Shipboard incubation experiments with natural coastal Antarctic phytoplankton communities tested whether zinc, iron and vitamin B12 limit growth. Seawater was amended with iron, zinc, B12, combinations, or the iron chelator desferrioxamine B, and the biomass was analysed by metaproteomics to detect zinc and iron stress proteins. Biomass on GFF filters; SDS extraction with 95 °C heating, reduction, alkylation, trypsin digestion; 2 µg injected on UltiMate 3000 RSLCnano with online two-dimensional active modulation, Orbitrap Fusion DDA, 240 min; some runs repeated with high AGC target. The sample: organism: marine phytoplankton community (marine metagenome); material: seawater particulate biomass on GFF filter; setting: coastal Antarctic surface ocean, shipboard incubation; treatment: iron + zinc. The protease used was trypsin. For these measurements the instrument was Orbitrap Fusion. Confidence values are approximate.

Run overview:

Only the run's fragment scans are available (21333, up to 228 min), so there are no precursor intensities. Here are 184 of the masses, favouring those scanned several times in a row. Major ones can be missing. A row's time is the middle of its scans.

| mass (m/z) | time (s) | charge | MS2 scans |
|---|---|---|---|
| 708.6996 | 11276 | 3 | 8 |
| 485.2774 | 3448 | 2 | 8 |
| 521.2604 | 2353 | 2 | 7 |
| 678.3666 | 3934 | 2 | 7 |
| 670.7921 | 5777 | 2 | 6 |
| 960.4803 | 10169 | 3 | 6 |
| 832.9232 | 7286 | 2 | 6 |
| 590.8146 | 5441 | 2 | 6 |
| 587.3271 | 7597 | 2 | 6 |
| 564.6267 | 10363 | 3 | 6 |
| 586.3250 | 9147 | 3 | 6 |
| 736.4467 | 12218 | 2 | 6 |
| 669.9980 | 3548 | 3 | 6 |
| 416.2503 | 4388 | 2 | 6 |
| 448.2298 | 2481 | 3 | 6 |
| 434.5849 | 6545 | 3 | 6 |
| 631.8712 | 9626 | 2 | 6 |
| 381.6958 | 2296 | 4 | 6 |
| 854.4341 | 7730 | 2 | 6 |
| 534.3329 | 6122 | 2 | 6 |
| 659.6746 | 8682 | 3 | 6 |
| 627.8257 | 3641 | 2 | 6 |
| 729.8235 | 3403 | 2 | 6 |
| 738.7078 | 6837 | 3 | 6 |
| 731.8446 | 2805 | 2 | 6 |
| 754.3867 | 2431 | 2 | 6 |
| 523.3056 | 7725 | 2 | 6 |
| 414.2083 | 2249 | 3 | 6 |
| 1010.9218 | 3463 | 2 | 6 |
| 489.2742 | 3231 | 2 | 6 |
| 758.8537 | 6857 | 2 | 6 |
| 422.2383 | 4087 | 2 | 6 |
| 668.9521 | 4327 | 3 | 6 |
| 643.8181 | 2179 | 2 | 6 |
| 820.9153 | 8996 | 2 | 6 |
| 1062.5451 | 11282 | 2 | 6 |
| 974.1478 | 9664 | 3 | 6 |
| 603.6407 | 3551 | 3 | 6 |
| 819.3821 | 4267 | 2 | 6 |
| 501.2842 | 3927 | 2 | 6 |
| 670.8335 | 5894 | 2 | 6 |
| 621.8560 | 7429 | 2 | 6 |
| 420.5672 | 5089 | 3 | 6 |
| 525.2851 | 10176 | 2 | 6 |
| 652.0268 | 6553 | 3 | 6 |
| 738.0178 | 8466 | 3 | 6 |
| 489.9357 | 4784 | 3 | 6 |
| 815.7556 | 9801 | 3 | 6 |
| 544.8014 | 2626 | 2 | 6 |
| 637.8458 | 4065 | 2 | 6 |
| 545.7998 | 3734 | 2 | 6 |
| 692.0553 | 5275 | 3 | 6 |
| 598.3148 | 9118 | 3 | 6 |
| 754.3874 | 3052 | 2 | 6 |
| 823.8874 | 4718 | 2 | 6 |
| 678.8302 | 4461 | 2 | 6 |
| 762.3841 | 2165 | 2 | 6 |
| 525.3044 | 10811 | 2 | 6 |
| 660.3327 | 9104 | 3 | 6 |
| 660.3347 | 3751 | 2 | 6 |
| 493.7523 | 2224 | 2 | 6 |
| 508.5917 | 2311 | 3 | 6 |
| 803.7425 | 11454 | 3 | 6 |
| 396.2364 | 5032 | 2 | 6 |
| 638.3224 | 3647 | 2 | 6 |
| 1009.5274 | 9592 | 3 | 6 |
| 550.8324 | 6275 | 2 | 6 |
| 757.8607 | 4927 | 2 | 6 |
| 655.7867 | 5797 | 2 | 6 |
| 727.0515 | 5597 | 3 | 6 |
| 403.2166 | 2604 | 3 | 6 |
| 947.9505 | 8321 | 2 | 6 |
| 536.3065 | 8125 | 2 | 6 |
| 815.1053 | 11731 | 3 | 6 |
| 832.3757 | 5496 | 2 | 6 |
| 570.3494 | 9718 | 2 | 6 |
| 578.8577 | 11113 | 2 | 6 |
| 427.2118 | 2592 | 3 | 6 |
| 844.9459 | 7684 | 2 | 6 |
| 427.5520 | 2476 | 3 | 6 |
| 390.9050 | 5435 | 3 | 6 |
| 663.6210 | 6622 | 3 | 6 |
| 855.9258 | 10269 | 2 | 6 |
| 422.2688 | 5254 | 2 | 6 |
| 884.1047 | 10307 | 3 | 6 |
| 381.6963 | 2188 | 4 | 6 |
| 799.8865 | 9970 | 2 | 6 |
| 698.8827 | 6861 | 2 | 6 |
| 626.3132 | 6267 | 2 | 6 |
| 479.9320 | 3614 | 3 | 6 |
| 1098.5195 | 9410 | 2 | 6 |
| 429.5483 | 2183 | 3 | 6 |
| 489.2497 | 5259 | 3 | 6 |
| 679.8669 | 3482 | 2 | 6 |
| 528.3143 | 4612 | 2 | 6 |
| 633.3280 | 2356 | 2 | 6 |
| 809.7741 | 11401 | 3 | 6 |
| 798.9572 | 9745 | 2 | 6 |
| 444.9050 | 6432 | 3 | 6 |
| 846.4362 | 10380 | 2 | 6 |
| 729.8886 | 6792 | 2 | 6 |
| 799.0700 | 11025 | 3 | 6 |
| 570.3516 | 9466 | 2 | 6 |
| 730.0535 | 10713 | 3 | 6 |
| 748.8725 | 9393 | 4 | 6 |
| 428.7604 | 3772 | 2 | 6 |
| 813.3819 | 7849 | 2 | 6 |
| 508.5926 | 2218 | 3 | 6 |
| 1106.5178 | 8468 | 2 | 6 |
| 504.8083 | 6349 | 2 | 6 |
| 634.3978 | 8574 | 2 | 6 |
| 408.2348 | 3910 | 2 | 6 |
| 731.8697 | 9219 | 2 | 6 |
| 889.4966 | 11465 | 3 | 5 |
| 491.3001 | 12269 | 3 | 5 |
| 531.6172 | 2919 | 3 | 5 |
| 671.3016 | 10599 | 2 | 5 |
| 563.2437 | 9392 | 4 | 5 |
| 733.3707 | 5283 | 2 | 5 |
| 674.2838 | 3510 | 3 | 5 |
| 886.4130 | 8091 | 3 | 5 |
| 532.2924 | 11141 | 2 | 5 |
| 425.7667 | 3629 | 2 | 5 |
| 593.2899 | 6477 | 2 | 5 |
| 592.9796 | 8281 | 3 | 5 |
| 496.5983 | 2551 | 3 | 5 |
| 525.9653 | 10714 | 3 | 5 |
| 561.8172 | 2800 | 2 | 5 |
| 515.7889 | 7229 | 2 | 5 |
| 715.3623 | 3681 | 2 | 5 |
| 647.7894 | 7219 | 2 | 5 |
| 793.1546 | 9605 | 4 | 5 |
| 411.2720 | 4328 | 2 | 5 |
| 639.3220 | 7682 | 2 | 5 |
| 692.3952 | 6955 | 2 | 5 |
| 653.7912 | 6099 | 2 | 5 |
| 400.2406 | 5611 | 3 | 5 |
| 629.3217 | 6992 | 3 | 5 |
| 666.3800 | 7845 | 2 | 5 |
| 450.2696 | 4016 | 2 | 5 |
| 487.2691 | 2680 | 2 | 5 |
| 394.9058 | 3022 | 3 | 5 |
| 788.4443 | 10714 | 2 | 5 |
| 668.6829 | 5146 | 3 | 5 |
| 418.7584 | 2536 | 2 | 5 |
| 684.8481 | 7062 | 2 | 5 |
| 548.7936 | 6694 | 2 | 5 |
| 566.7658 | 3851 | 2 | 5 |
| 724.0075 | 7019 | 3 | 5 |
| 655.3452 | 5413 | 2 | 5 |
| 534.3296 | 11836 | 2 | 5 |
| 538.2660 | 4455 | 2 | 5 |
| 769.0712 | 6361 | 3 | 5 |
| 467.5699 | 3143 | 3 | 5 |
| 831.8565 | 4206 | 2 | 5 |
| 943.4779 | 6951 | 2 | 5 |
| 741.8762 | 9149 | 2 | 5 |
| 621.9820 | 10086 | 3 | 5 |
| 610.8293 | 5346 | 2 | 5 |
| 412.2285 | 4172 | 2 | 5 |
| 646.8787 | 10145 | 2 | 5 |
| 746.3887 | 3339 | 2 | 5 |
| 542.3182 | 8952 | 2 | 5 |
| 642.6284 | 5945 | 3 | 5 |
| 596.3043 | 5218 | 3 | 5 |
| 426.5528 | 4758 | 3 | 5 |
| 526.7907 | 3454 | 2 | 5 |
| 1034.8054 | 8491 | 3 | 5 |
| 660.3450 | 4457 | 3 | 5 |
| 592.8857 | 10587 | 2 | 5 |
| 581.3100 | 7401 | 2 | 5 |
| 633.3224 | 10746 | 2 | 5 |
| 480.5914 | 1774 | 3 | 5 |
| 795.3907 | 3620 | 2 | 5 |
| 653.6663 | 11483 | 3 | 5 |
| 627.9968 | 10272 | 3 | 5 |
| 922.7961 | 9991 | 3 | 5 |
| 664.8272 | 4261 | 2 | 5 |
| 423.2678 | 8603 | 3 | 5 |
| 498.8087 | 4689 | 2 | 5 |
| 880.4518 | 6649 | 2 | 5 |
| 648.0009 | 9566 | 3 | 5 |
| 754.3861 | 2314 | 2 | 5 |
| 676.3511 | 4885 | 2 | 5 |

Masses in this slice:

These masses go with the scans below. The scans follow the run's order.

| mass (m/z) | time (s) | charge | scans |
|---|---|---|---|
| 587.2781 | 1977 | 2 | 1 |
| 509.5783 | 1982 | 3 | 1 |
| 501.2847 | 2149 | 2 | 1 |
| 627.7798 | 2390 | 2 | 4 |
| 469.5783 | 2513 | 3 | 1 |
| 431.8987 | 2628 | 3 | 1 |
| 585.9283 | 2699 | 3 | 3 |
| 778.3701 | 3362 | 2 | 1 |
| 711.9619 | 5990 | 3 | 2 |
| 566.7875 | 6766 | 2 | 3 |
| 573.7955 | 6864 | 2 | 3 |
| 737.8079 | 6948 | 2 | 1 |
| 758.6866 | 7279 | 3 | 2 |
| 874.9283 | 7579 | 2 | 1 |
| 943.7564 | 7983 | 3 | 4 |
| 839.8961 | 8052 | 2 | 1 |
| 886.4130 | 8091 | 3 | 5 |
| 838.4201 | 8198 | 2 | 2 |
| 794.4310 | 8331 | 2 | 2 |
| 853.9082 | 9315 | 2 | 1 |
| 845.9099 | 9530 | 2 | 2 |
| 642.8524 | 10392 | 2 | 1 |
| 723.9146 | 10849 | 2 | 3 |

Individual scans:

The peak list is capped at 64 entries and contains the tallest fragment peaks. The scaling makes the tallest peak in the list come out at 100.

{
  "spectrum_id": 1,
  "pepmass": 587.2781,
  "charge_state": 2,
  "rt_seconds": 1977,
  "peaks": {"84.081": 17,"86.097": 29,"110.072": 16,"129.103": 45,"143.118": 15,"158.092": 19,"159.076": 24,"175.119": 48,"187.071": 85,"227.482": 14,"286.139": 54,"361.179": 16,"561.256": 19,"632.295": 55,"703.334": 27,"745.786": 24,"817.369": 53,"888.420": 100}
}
Peak identities:
mz,ion
888.420,y9
187.071,b2
632.295,y6
286.139,b3
817.369,y8
175.119,y1
703.334,y7
159.076,a2
158.092,y1-NH3
561.256,y5
361.179,y3
Rank 1: DAVANAAAEGER (confident, 99%)

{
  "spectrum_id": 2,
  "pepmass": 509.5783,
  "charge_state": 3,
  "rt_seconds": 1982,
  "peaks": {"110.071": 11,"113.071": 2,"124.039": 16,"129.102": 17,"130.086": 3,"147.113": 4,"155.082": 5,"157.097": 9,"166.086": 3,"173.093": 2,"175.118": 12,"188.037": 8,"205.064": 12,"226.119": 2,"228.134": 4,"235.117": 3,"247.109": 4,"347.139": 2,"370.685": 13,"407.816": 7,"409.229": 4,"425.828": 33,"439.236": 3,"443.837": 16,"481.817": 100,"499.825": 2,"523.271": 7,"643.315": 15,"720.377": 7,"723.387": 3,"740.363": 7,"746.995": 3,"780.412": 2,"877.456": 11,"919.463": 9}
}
Peak identities:
mz,ion
205.064,b2
175.118,y1
877.456,y8
110.071,imm. H
523.271,y4
409.229,y3
439.236,y8++
723.387,y6
780.412,y7
Rank 1: GM[+15.9949]VM[+15.9949]AQPGSINPHR (confident, 99%)

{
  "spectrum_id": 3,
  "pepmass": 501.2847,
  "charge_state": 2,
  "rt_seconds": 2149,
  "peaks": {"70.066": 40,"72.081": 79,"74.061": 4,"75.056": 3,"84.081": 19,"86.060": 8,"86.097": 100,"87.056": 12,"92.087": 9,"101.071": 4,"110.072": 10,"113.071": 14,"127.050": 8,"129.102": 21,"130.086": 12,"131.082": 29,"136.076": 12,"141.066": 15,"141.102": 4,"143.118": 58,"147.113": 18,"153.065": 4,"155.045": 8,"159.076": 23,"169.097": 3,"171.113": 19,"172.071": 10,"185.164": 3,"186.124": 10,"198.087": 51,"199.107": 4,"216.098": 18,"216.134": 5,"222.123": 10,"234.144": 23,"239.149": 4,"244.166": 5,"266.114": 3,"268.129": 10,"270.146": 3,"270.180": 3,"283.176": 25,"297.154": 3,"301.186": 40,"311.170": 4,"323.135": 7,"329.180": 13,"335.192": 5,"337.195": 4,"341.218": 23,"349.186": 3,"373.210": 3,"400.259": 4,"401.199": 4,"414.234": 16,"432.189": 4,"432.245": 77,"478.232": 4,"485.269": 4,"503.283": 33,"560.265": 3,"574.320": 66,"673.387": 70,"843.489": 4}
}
Peak identities:
mz,ion
86.097,imm. L/I
72.081,imm. V
432.245,y4
673.387,y7
574.320,y6
143.118,internal GI-CO
198.087,b3-H2O
301.186,a4
70.066,imm. P
503.283,y5
131.082,a2
234.144,y2
159.076,b2
341.218,internal GIVA
129.102,y1-H2O
84.081,imm. K-NH3
171.113,internal GI
147.113,y1
216.098,b3
414.234,y4-H2O
141.066,b2-H2O
329.180,b4
130.086,y1-NH3
216.134,y2-H2O
335.192,y3
74.061,imm. T
199.107,internal PT
311.170,b4-H2O
141.102,internal AP-CO
485.269,y5-H2O
337.195,y7++
843.489,y9
270.180,internal GIV
169.097,internal AP
270.146,internal APT
Rank 1: GTGIVAAPTSK (confident, 99%)

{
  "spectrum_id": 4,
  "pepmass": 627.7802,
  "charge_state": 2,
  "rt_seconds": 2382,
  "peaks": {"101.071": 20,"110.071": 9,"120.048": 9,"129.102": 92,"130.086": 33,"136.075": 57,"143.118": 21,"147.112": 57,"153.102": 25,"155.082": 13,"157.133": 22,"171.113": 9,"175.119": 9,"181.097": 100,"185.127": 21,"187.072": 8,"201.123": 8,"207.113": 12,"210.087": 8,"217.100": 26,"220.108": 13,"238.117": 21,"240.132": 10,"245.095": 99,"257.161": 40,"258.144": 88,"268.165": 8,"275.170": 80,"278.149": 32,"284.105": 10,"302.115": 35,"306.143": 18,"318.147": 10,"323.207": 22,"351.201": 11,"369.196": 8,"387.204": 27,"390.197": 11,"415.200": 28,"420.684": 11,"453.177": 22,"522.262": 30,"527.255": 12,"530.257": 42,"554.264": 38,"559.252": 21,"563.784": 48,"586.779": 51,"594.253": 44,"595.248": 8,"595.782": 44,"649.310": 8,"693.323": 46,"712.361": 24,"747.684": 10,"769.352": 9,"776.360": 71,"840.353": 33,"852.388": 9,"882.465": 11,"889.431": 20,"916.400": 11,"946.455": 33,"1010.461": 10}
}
Peak identities:
mz,ion
181.097,b2-CH4SO
245.095,b2
129.102,y1-H2O
258.144,y2-NH3
275.170,y2
147.112,y1
595.782,precursor-CH4SO++
257.161,y2-H2O
554.264,y10++
302.115,b3
130.086,y1-NH3
840.353,y7
415.200,b4
387.204,a4
217.100,a2
238.117,b3-CH4SO
101.071,imm. Q
351.201,b4-CH4SO
420.684,y7++
390.197,y3
1010.461,y9
284.105,b3-H2O
120.048,a1
268.165,internal PGI
Rank 1: M[+15.9949]PGIM[+31.9898]VGMDQK (possible, 50%) or M[+15.9949]PGIMVGM[+31.9898]DQK (unlikely, 30%) or something else (unlikely, 20%)
The peaks do not settle the modification site.

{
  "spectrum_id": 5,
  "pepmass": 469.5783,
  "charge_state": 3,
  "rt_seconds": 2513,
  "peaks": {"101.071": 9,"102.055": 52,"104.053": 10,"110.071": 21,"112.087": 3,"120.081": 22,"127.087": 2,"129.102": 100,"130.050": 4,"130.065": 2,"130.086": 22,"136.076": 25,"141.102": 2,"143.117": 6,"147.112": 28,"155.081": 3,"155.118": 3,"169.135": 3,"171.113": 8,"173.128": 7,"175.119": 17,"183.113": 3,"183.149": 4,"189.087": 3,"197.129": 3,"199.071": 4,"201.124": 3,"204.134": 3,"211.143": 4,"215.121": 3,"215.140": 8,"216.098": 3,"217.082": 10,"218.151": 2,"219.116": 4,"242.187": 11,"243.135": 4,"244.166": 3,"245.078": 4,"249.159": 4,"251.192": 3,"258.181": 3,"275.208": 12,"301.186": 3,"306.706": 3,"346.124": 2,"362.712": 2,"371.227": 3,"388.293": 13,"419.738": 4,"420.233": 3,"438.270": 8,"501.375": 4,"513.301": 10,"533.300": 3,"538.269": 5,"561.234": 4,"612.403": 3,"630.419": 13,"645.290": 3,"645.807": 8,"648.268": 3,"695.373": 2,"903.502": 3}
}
Peak identities:
mz,ion
129.102,y1-H2O
102.055,imm. E
147.112,y1
130.086,y1-NH3
388.293,y3
630.419,y5
275.208,y2
104.053,imm. M
501.375,y4
561.234,b5
648.268,b6
612.403,y5-H2O
903.502,y8
306.706,y5-H2O++
251.192,y4++
258.181,y2-NH3
371.227,y6-H2O++
346.124,internal SEE
Rank 1: KMDEGSEELLKK (confident, 99%)

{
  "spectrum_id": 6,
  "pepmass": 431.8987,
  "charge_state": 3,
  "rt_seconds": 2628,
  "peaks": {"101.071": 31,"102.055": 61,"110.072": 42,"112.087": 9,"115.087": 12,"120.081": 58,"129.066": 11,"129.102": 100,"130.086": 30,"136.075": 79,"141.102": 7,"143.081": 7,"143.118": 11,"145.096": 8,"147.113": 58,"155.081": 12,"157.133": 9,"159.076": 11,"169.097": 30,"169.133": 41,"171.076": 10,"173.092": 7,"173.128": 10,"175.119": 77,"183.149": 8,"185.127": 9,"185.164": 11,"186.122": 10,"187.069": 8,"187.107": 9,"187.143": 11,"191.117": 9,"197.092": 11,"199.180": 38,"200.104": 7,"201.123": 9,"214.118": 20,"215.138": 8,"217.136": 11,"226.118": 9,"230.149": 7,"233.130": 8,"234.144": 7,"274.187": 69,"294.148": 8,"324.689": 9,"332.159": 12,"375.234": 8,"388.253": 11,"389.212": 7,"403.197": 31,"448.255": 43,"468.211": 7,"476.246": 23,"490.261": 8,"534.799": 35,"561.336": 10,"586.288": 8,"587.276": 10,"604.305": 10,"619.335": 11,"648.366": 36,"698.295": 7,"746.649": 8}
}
Peak identities:
mz,ion
136.075,imm. Y
175.119,y1
274.187,y2
102.055,imm. E
448.255,b4
101.071,imm. Q
169.097,b2-NH3
476.246,y4
186.122,b2
561.336,b5
587.276,y5-NH3
604.305,y5
112.087,imm. R-NH3
586.288,y5-H2O
389.212,y3
Rank 1: KGVYIEQSDVR (confident, 99%)

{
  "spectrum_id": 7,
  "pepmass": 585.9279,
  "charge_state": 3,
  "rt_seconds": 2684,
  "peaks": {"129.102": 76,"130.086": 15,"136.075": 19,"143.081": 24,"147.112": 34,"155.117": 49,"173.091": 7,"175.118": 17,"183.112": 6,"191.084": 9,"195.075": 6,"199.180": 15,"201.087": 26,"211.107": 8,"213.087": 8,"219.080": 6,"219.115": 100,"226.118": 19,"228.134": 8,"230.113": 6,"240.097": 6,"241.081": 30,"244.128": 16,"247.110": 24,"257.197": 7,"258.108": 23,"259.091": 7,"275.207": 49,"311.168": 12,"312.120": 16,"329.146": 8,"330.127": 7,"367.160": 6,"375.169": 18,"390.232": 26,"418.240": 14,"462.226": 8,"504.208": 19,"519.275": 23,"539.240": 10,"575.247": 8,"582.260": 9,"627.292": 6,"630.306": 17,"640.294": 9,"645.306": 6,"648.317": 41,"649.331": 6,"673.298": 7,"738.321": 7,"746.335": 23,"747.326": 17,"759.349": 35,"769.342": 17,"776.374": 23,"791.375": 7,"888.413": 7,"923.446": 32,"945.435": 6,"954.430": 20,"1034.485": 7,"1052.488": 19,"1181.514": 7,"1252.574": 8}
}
Peak identities:
mz,ion
219.115,a2
129.102,y1-H2O
275.207,y2
648.317,y5
759.349,y6-NH3
147.112,y1
923.446,y7
241.081,internal EE-H2O
201.087,internal EA
390.232,y3
247.110,b2
258.108,internal QE
776.374,y6
519.275,y4
746.335,y12-H2O++
504.208,b4
1052.488,y8
375.169,b3
630.306,y5-H2O
312.120,internal EAE-H2O
244.128,internal DK
130.086,y1-NH3
311.168,b3-CH4SO
640.294,b6-CH4SO
582.260,y9-H2O++
228.134,internal VQ
1252.574,y10
462.226,y7++
329.146,internal QEA
575.247,b5
259.091,internal EE
330.127,internal EAE
1181.514,y9
173.091,internal EA-CO
1034.485,y8-H2O
257.197,y2-H2O
240.097,internal QE-H2O
183.112,b2-CH4SO
230.113,internal QE-CO
Rank 1: M[+15.9949]VQEAEEFQEEDKK (confident, 99%)

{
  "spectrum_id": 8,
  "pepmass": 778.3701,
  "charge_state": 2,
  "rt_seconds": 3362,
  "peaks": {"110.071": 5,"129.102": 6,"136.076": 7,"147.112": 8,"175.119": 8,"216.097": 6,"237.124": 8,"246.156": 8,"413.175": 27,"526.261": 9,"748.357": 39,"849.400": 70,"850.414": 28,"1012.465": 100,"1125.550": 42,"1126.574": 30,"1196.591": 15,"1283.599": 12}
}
Peak identities:
mz,ion
1012.465,y10
849.400,y9
1125.550,y11
748.357,y8
413.175,b6-H2O
1196.591,y12
526.261,b7-H2O
175.119,y1
246.156,y2
136.076,imm. Y
216.097,b3
Rank 1: GGTGSALYTGAASSEAR (confident, 99%)

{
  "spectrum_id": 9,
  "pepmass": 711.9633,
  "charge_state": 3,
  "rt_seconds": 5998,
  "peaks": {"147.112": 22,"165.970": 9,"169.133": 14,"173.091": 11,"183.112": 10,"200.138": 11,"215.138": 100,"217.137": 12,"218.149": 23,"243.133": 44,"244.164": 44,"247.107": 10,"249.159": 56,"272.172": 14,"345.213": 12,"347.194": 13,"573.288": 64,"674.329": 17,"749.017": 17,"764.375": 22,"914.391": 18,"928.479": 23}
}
Peak identities:
mz,ion
215.138,a2
573.288,y5
243.133,b2
218.149,y2
147.112,y1
674.329,y6
347.194,y3
200.138,y2-H2O
Rank 1: IEDDC[+57.0215]DRDFFM[+15.9949]TPEEAK (probable, 90%)

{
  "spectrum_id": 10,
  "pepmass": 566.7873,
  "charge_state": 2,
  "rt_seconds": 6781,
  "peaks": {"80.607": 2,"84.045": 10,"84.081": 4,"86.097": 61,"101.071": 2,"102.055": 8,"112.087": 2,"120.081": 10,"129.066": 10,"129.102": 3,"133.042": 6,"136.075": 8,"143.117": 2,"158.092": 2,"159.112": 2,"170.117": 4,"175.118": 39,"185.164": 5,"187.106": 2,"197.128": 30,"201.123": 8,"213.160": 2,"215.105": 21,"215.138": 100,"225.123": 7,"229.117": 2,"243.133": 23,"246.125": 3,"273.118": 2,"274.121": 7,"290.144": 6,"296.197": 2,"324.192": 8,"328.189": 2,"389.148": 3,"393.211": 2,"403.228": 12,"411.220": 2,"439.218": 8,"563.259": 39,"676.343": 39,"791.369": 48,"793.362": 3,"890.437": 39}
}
Peak identities:
mz,ion
215.138,a2
86.097,imm. L/I
791.369,y6
890.437,y7
175.118,y1
563.259,y4
676.343,y5
243.133,b2
403.228,y3
84.045,imm. E-H2O
324.192,b3-H2O
102.055,a1
439.218,b4-H2O
201.123,internal DL-CO
274.121,internal LC[+57.0215]
225.123,b2-H2O
133.042,imm. C(cam)
290.144,y2
185.164,internal IV-CO
246.125,internal LC[+57.0215]-CO
389.148,internal DLC[+57.0215]
273.118,y2-NH3
229.117,internal DL
158.092,y1-NH3
213.160,internal IV
112.087,imm. R-NH3
Rank 1: EIVDLC[+57.0215]LDR (confident, 99%)

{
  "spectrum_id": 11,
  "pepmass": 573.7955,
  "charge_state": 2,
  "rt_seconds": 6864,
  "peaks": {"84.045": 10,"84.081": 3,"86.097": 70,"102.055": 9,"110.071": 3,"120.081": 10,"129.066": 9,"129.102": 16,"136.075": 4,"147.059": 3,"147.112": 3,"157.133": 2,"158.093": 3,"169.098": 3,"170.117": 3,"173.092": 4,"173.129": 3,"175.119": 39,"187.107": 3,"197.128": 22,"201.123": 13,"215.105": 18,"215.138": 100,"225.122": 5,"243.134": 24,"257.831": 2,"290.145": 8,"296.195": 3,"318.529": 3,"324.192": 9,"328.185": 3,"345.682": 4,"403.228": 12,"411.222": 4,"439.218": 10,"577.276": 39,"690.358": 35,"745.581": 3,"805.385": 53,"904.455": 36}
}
Compared with scan 10, this peptide measures about 14.02 Da heavier. The peaks in common include that scan's b2, y1, y2 and y3. Moved by the same mass: that scan's y4 to 577.276, y5 to 690.358, y6 to 805.385, y7 to 904.455.
Peak identities:
mz,ion
215.138,a2
86.097,imm. L/I
805.385,y6
577.276,y4
175.119,y1
904.455,y7
690.358,y5
243.134,b2
403.228,y3
84.045,imm. E-H2O
439.218,b4-H2O
102.055,a1
324.192,b3-H2O
290.145,y2
225.122,b2-H2O
345.682,y5++
328.185,internal IVD
158.093,y1-NH3
Rank 1: EIVDLC[+71.0371]LDR (probable, 90%)

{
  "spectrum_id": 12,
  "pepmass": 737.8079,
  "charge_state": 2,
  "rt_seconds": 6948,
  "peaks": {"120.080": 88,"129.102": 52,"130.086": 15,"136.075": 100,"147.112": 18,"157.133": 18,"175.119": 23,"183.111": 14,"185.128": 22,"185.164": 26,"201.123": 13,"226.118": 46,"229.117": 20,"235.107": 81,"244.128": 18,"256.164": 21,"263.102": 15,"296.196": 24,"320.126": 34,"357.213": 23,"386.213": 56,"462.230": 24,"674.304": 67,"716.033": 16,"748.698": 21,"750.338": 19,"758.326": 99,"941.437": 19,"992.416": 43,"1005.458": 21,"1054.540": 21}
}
Peak identities:
mz,ion
136.075,imm. Y
758.326,y7
120.080,imm. F
235.107,a2
386.213,y4
992.416,y9
320.126,b3
175.119,y1
263.102,b2
Rank 1: DFGYSFPC[+57.0215]DGPGR (probable, 85%) or something else (unlikely, 15%)

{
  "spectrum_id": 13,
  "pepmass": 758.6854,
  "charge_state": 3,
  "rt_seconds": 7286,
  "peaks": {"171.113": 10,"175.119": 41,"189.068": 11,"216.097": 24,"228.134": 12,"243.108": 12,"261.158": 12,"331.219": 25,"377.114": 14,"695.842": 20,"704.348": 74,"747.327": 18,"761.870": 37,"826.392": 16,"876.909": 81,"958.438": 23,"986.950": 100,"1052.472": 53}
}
Peak identities:
mz,ion
986.950,y17++
876.909,y15++
704.348,y12++
1052.472,y18++
175.119,y1
761.870,y13++
331.219,y2
958.438,y16++
695.842,y12-NH3++
826.392,y14++
228.134,internal QV
189.068,internal MG
171.113,b2
Rank 1: GIMGYTEDQVVSTDFQGDRR (probable, 90%)

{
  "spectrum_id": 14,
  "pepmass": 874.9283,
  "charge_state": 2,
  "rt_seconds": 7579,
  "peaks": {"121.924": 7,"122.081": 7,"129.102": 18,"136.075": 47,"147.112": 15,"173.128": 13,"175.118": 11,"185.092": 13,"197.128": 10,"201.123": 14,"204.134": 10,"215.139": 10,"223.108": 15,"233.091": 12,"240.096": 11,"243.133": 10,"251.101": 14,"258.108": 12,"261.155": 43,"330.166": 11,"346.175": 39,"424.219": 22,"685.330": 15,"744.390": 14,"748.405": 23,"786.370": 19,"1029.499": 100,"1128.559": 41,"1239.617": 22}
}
Peak identities:
mz,ion
1029.499,y10
136.075,imm. Y
261.155,y3
1128.559,y11
346.175,b3-H2O
424.219,y4
786.370,y7
129.102,y1-H2O
147.112,y1
685.330,y6
223.108,a2
251.101,b2
201.123,internal SI
173.128,internal SI-CO
258.108,internal EQ
233.091,b2-H2O
330.166,internal SIE
240.096,internal EQ-H2O
243.133,internal IE
215.139,internal IE-CO
204.134,y2
Rank 1: YSIEQVGVSTNFYGGK (confident, 99%)

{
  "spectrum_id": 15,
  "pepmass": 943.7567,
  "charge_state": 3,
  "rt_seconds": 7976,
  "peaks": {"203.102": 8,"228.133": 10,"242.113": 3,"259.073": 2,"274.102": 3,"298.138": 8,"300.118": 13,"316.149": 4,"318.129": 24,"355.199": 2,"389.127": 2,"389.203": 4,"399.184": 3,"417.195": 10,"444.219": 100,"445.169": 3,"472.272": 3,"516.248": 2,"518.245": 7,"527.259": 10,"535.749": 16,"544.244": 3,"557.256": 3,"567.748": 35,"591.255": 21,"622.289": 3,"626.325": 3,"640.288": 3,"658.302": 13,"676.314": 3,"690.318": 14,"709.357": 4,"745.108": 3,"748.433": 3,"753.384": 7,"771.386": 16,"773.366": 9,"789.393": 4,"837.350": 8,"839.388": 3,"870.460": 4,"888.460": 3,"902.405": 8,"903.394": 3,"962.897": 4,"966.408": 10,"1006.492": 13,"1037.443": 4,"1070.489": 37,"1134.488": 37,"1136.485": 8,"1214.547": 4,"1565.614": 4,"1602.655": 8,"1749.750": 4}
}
Peak identities:
mz,ion
444.219,y4
1070.489,y10-CH4SO
1134.488,y10
567.748,y10++
318.129,b3
591.255,y5
535.749,y10-CH4SO++
771.386,b8-H2O
690.318,y6
658.302,b7-H2O
300.118,b3-H2O
966.408,y8
228.133,internal VQ
527.259,y5-CH4SO
417.195,b4
298.138,internal PAE
837.350,y7
203.102,b2
1602.655,y16-CH4SO
902.405,y8-CH4SO
518.245,b5
870.460,b9-H2O
789.393,b8
962.897,y18-NH3++
1037.443,y9
1565.614,y15
316.149,internal TDV
1214.547,y12-CH4SO
389.203,a4
544.244,internal PAEM[+15.9949]V
274.102,internal TGD
888.460,b9
676.314,b7
626.325,y6-CH4SO
399.184,b4-H2O
557.256,b6-H2O
242.113,internal GSP
389.127,internal TGDD
Rank 1: TTDVTGTIVQFTGDDGSPAEM[+15.9949]VM[+15.9949]PGDR (confident, 99%)

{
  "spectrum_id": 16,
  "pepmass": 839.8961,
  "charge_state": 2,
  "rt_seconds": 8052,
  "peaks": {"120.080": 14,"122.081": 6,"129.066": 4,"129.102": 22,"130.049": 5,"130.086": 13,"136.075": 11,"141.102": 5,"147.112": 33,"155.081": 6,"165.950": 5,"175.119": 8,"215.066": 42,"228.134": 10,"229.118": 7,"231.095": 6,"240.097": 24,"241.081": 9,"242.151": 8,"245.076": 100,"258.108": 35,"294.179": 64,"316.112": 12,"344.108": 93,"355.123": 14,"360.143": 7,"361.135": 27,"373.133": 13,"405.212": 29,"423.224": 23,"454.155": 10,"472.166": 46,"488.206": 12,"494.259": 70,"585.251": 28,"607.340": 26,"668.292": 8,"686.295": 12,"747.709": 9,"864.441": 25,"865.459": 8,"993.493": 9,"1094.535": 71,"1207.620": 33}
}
Peak identities:
mz,ion
245.076,internal DE
344.108,b3
1094.535,y9
494.259,y4
294.179,y2
472.166,b4
215.066,b2
258.108,internal EQ
147.112,y1
1207.620,y10
405.212,y3-H2O
585.251,b5
607.340,y5
864.441,y7
240.097,internal EQ-H2O
423.224,y3
129.102,y1-H2O
355.123,internal DEQ-H2O
120.080,imm. F
373.133,internal DEQ
130.086,y1-NH3
686.295,b6
316.112,a3
454.155,b4-H2O
993.493,y8
668.292,b6-H2O
242.151,internal QL
231.095,internal TE
Rank 1: [+42.0106]-GDEQLTEEQIAEFK (confident, 99%)

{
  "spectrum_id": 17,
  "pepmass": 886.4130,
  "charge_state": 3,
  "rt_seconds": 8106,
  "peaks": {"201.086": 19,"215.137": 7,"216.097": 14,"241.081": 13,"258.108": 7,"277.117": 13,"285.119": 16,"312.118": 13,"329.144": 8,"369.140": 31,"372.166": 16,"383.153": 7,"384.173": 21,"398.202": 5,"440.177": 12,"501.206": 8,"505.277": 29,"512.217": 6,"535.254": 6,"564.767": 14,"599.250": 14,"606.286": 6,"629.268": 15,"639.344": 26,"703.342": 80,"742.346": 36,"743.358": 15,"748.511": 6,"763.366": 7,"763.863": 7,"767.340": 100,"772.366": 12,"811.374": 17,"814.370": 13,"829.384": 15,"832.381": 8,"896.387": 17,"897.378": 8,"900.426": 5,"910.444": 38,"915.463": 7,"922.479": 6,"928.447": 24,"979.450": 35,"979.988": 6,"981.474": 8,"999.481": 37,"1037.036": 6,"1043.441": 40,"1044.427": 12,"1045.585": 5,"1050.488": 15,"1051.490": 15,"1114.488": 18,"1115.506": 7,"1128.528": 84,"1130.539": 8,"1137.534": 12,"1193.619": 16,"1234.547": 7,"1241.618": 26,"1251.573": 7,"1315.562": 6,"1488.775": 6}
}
Peak identities:
mz,ion
767.340,y7
1128.528,b10
703.342,y7-CH4SO
1043.441,y9
910.444,b8-H2O
999.481,b9
742.346,b6
979.450,y9-CH4SO
1241.618,b11
928.447,b8
384.173,y7++
201.086,internal AE
1114.488,y10
811.374,b7-H2O
896.387,y8
372.166,b3
629.268,b5
1051.490,y10-CH4SO 13C
1050.488,y10-CH4SO
829.384,b7
599.250,y5
216.097,internal TN
564.767,b10++
277.117,internal FE
772.366,b14++
440.177,y8-NH3++
832.381,y8-CH4SO
981.474,b9-H2O
501.206,b4
763.863,b14-NH3++
258.108,internal EQ
215.137,internal IT
763.366,b14-H2O++
512.217,y4
1315.562,y12
606.286,y6-CH4SO
535.254,y5-CH4SO
Rank 1: AYHEQLSVAEITNSAFEPASM[+15.9949]M[+15.9949]AK (confident, 99%)

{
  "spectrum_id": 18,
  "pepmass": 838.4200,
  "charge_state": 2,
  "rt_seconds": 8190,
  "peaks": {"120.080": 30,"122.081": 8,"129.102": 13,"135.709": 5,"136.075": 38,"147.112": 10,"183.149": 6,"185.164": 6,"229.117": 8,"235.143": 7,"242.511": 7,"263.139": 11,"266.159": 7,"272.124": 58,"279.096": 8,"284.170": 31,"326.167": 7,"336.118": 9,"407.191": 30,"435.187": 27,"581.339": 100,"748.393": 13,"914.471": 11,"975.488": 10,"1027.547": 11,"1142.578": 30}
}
Peak identities:
mz,ion
581.339,y5
272.124,b3
136.075,imm. Y
284.170,y2
1142.578,y10
120.080,imm. F
407.191,a4
435.187,b4
129.102,a2
914.471,y8
263.139,internal YV
1027.547,y9
147.112,y1
336.118,internal GDY
279.096,internal DY
229.117,internal DI
235.143,internal YV-CO
266.159,y2-H2O
Rank 1: VGDYVDIFAN[+0.9840]PSIHK (probable, 95%)

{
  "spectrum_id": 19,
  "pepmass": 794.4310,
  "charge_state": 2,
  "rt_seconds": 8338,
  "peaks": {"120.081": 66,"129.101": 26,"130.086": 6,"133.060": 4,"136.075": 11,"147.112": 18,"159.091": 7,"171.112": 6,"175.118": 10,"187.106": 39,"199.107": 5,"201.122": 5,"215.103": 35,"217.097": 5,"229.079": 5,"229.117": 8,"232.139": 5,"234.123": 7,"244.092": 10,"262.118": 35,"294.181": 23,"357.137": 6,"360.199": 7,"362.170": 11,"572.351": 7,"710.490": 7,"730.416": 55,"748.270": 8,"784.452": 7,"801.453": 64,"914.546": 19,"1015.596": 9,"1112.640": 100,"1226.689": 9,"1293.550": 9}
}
Peak identities:
mz,ion
1112.640,y11
120.081,imm. F
801.453,y8
730.416,y7
187.106,a2
215.103,b2
262.118,internal FN
914.546,y9
362.170,b3
175.118,y1
1015.596,y10
1226.689,y12
572.351,y5
234.123,internal FN-CO
360.199,y3
171.112,internal PT-CO
201.122,internal TV
199.107,internal PT
232.139,y2
Rank 1: DVFNPTLAGTVIQGR (confident, 99%)

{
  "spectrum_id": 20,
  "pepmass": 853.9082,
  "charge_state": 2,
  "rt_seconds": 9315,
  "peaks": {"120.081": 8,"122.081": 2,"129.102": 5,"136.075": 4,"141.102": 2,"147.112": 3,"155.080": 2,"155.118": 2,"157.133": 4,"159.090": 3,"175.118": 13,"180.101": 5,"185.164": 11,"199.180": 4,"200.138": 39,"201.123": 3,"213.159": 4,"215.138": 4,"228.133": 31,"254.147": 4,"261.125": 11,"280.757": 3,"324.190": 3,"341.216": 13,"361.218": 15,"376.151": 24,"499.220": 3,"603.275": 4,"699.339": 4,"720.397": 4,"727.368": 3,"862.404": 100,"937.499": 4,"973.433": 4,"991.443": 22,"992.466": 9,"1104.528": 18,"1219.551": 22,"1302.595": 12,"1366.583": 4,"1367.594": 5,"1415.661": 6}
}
Peak identities:
mz,ion
862.404,y8
200.138,a2
228.133,b2
376.151,internal LM[+15.9949]D
991.443,y9
1219.551,y11
1104.528,y10
361.218,y3
175.118,y1
341.216,b3
1302.595,y12-CH4SO
261.125,internal LM[+15.9949]
1367.594,y12 13C
1366.583,y12
973.433,y9-H2O
603.275,b5
699.339,b6-NH3
324.190,b3-NH3
155.080,internal PG
Rank 1: NILM[+15.9949]DLEPGTMDSVR (confident, 99%)

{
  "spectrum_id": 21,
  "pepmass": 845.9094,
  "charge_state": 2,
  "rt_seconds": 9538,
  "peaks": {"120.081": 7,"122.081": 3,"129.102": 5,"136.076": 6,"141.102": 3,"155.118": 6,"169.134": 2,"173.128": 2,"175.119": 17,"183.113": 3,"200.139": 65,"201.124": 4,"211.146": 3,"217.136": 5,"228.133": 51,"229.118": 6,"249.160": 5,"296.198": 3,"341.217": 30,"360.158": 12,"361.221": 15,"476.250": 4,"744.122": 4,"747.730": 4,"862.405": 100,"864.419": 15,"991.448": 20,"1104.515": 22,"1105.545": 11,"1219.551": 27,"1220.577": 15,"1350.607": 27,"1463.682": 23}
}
Relative to scan 20, the neutral mass is about 16.00 Da lighter. Recurring here: that scan's b2, b3, y1, y3, y8, y9, y10 and y11. Moved by the same mass: that scan's y12 to 1350.607.
Peak identities:
mz,ion
862.405,y8
200.139,a2
228.133,b2
341.217,b3
1350.607,y12
1219.551,y11
1463.682,y13
1104.515,y10
991.448,y9
175.119,y1
361.221,y3
360.158,internal LMD
229.118,internal DL
201.124,internal DL-CO
476.250,y4
Rank 1: NILMDLEPGTMDSVR (confident, 99%)

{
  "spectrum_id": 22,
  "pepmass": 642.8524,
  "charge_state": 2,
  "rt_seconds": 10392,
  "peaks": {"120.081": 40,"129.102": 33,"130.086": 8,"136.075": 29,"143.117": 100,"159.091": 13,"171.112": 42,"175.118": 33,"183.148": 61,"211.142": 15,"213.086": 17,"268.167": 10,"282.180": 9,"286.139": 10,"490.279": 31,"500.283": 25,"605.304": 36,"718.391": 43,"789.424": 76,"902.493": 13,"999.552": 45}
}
Peak identities:
mz,ion
143.117,a2
789.424,y7
183.148,internal PL-CO
999.552,y9
718.391,y6
171.112,b2
605.304,y5
175.118,y1
490.279,y4
500.283,y9++
213.086,internal DP
211.142,internal PL
286.139,b3
282.180,internal PLA
Rank 1: GIDPLALDMLAR (confident, 99%)

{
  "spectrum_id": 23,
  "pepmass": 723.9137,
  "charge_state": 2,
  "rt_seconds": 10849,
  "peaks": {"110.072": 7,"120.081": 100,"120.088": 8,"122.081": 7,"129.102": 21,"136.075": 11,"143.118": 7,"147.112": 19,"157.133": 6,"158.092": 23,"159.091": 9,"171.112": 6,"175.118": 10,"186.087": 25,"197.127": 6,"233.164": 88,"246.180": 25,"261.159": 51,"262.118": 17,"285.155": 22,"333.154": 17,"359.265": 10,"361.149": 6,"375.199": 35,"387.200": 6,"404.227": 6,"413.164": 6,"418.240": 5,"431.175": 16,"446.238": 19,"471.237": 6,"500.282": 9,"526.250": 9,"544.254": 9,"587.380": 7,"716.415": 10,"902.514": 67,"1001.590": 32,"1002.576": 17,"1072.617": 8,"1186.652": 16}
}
Peak identities:
mz,ion
120.081,imm. F
233.164,a2
902.514,y8
261.159,b2
375.199,b3
1001.590,y9
186.087,internal NA
246.180,y2
158.092,internal NA-CO
285.155,internal NAV
129.102,y1-H2O
446.238,b4
147.112,y1
262.118,internal FN
333.154,internal FNA
431.175,internal SVED
1186.652,y11
716.415,y6
359.265,y3
1072.617,y10
587.380,y5
143.118,internal AV-CO
171.112,internal AV
418.240,a4
Rank 1: LFNAVSVEDLIVK (confident, 99%)

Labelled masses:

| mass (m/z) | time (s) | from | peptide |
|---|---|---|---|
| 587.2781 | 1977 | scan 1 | DAVANAAAEGER |
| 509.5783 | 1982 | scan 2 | GM[+15.9949]VM[+15.9949]AQPGSINPHR |
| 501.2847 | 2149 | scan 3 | GTGIVAAPTSK |
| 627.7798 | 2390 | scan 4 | M[+15.9949]PGIM[+31.9898]VGMDQK (site uncertain) |
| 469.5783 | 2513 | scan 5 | KMDEGSEELLKK |
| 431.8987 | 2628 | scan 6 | KGVYIEQSDVR |
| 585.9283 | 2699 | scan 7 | M[+15.9949]VQEAEEFQEEDKK |
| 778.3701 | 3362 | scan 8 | GGTGSALYTGAASSEAR |
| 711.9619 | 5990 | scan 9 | IEDDC[+57.0215]DRDFFM[+15.9949]TPEEAK |
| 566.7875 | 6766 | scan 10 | EIVDLC[+57.0215]LDR |
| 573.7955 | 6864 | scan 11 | EIVDLC[+71.0371]LDR |
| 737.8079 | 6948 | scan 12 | DFGYSFPC[+57.0215]DGPGR |
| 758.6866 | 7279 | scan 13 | GIMGYTEDQVVSTDFQGDRR |
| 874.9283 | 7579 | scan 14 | YSIEQVGVSTNFYGGK |
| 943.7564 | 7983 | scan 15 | TTDVTGTIVQFTGDDGSPAEM[+15.9949]VM[+15.9949]PGDR |
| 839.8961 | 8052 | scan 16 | [+42.0106]-GDEQLTEEQIAEFK |
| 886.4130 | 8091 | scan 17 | AYHEQLSVAEITNSAFEPASM[+15.9949]M[+15.9949]AK |
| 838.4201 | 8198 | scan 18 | VGDYVDIFAN[+0.9840]PSIHK |
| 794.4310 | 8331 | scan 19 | DVFNPTLAGTVIQGR |
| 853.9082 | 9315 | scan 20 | NILM[+15.9949]DLEPGTMDSVR |
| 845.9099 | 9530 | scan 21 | NILMDLEPGTMDSVR |
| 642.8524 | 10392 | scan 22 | GIDPLALDMLAR |
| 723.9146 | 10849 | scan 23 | LFNAVSVEDLIVK |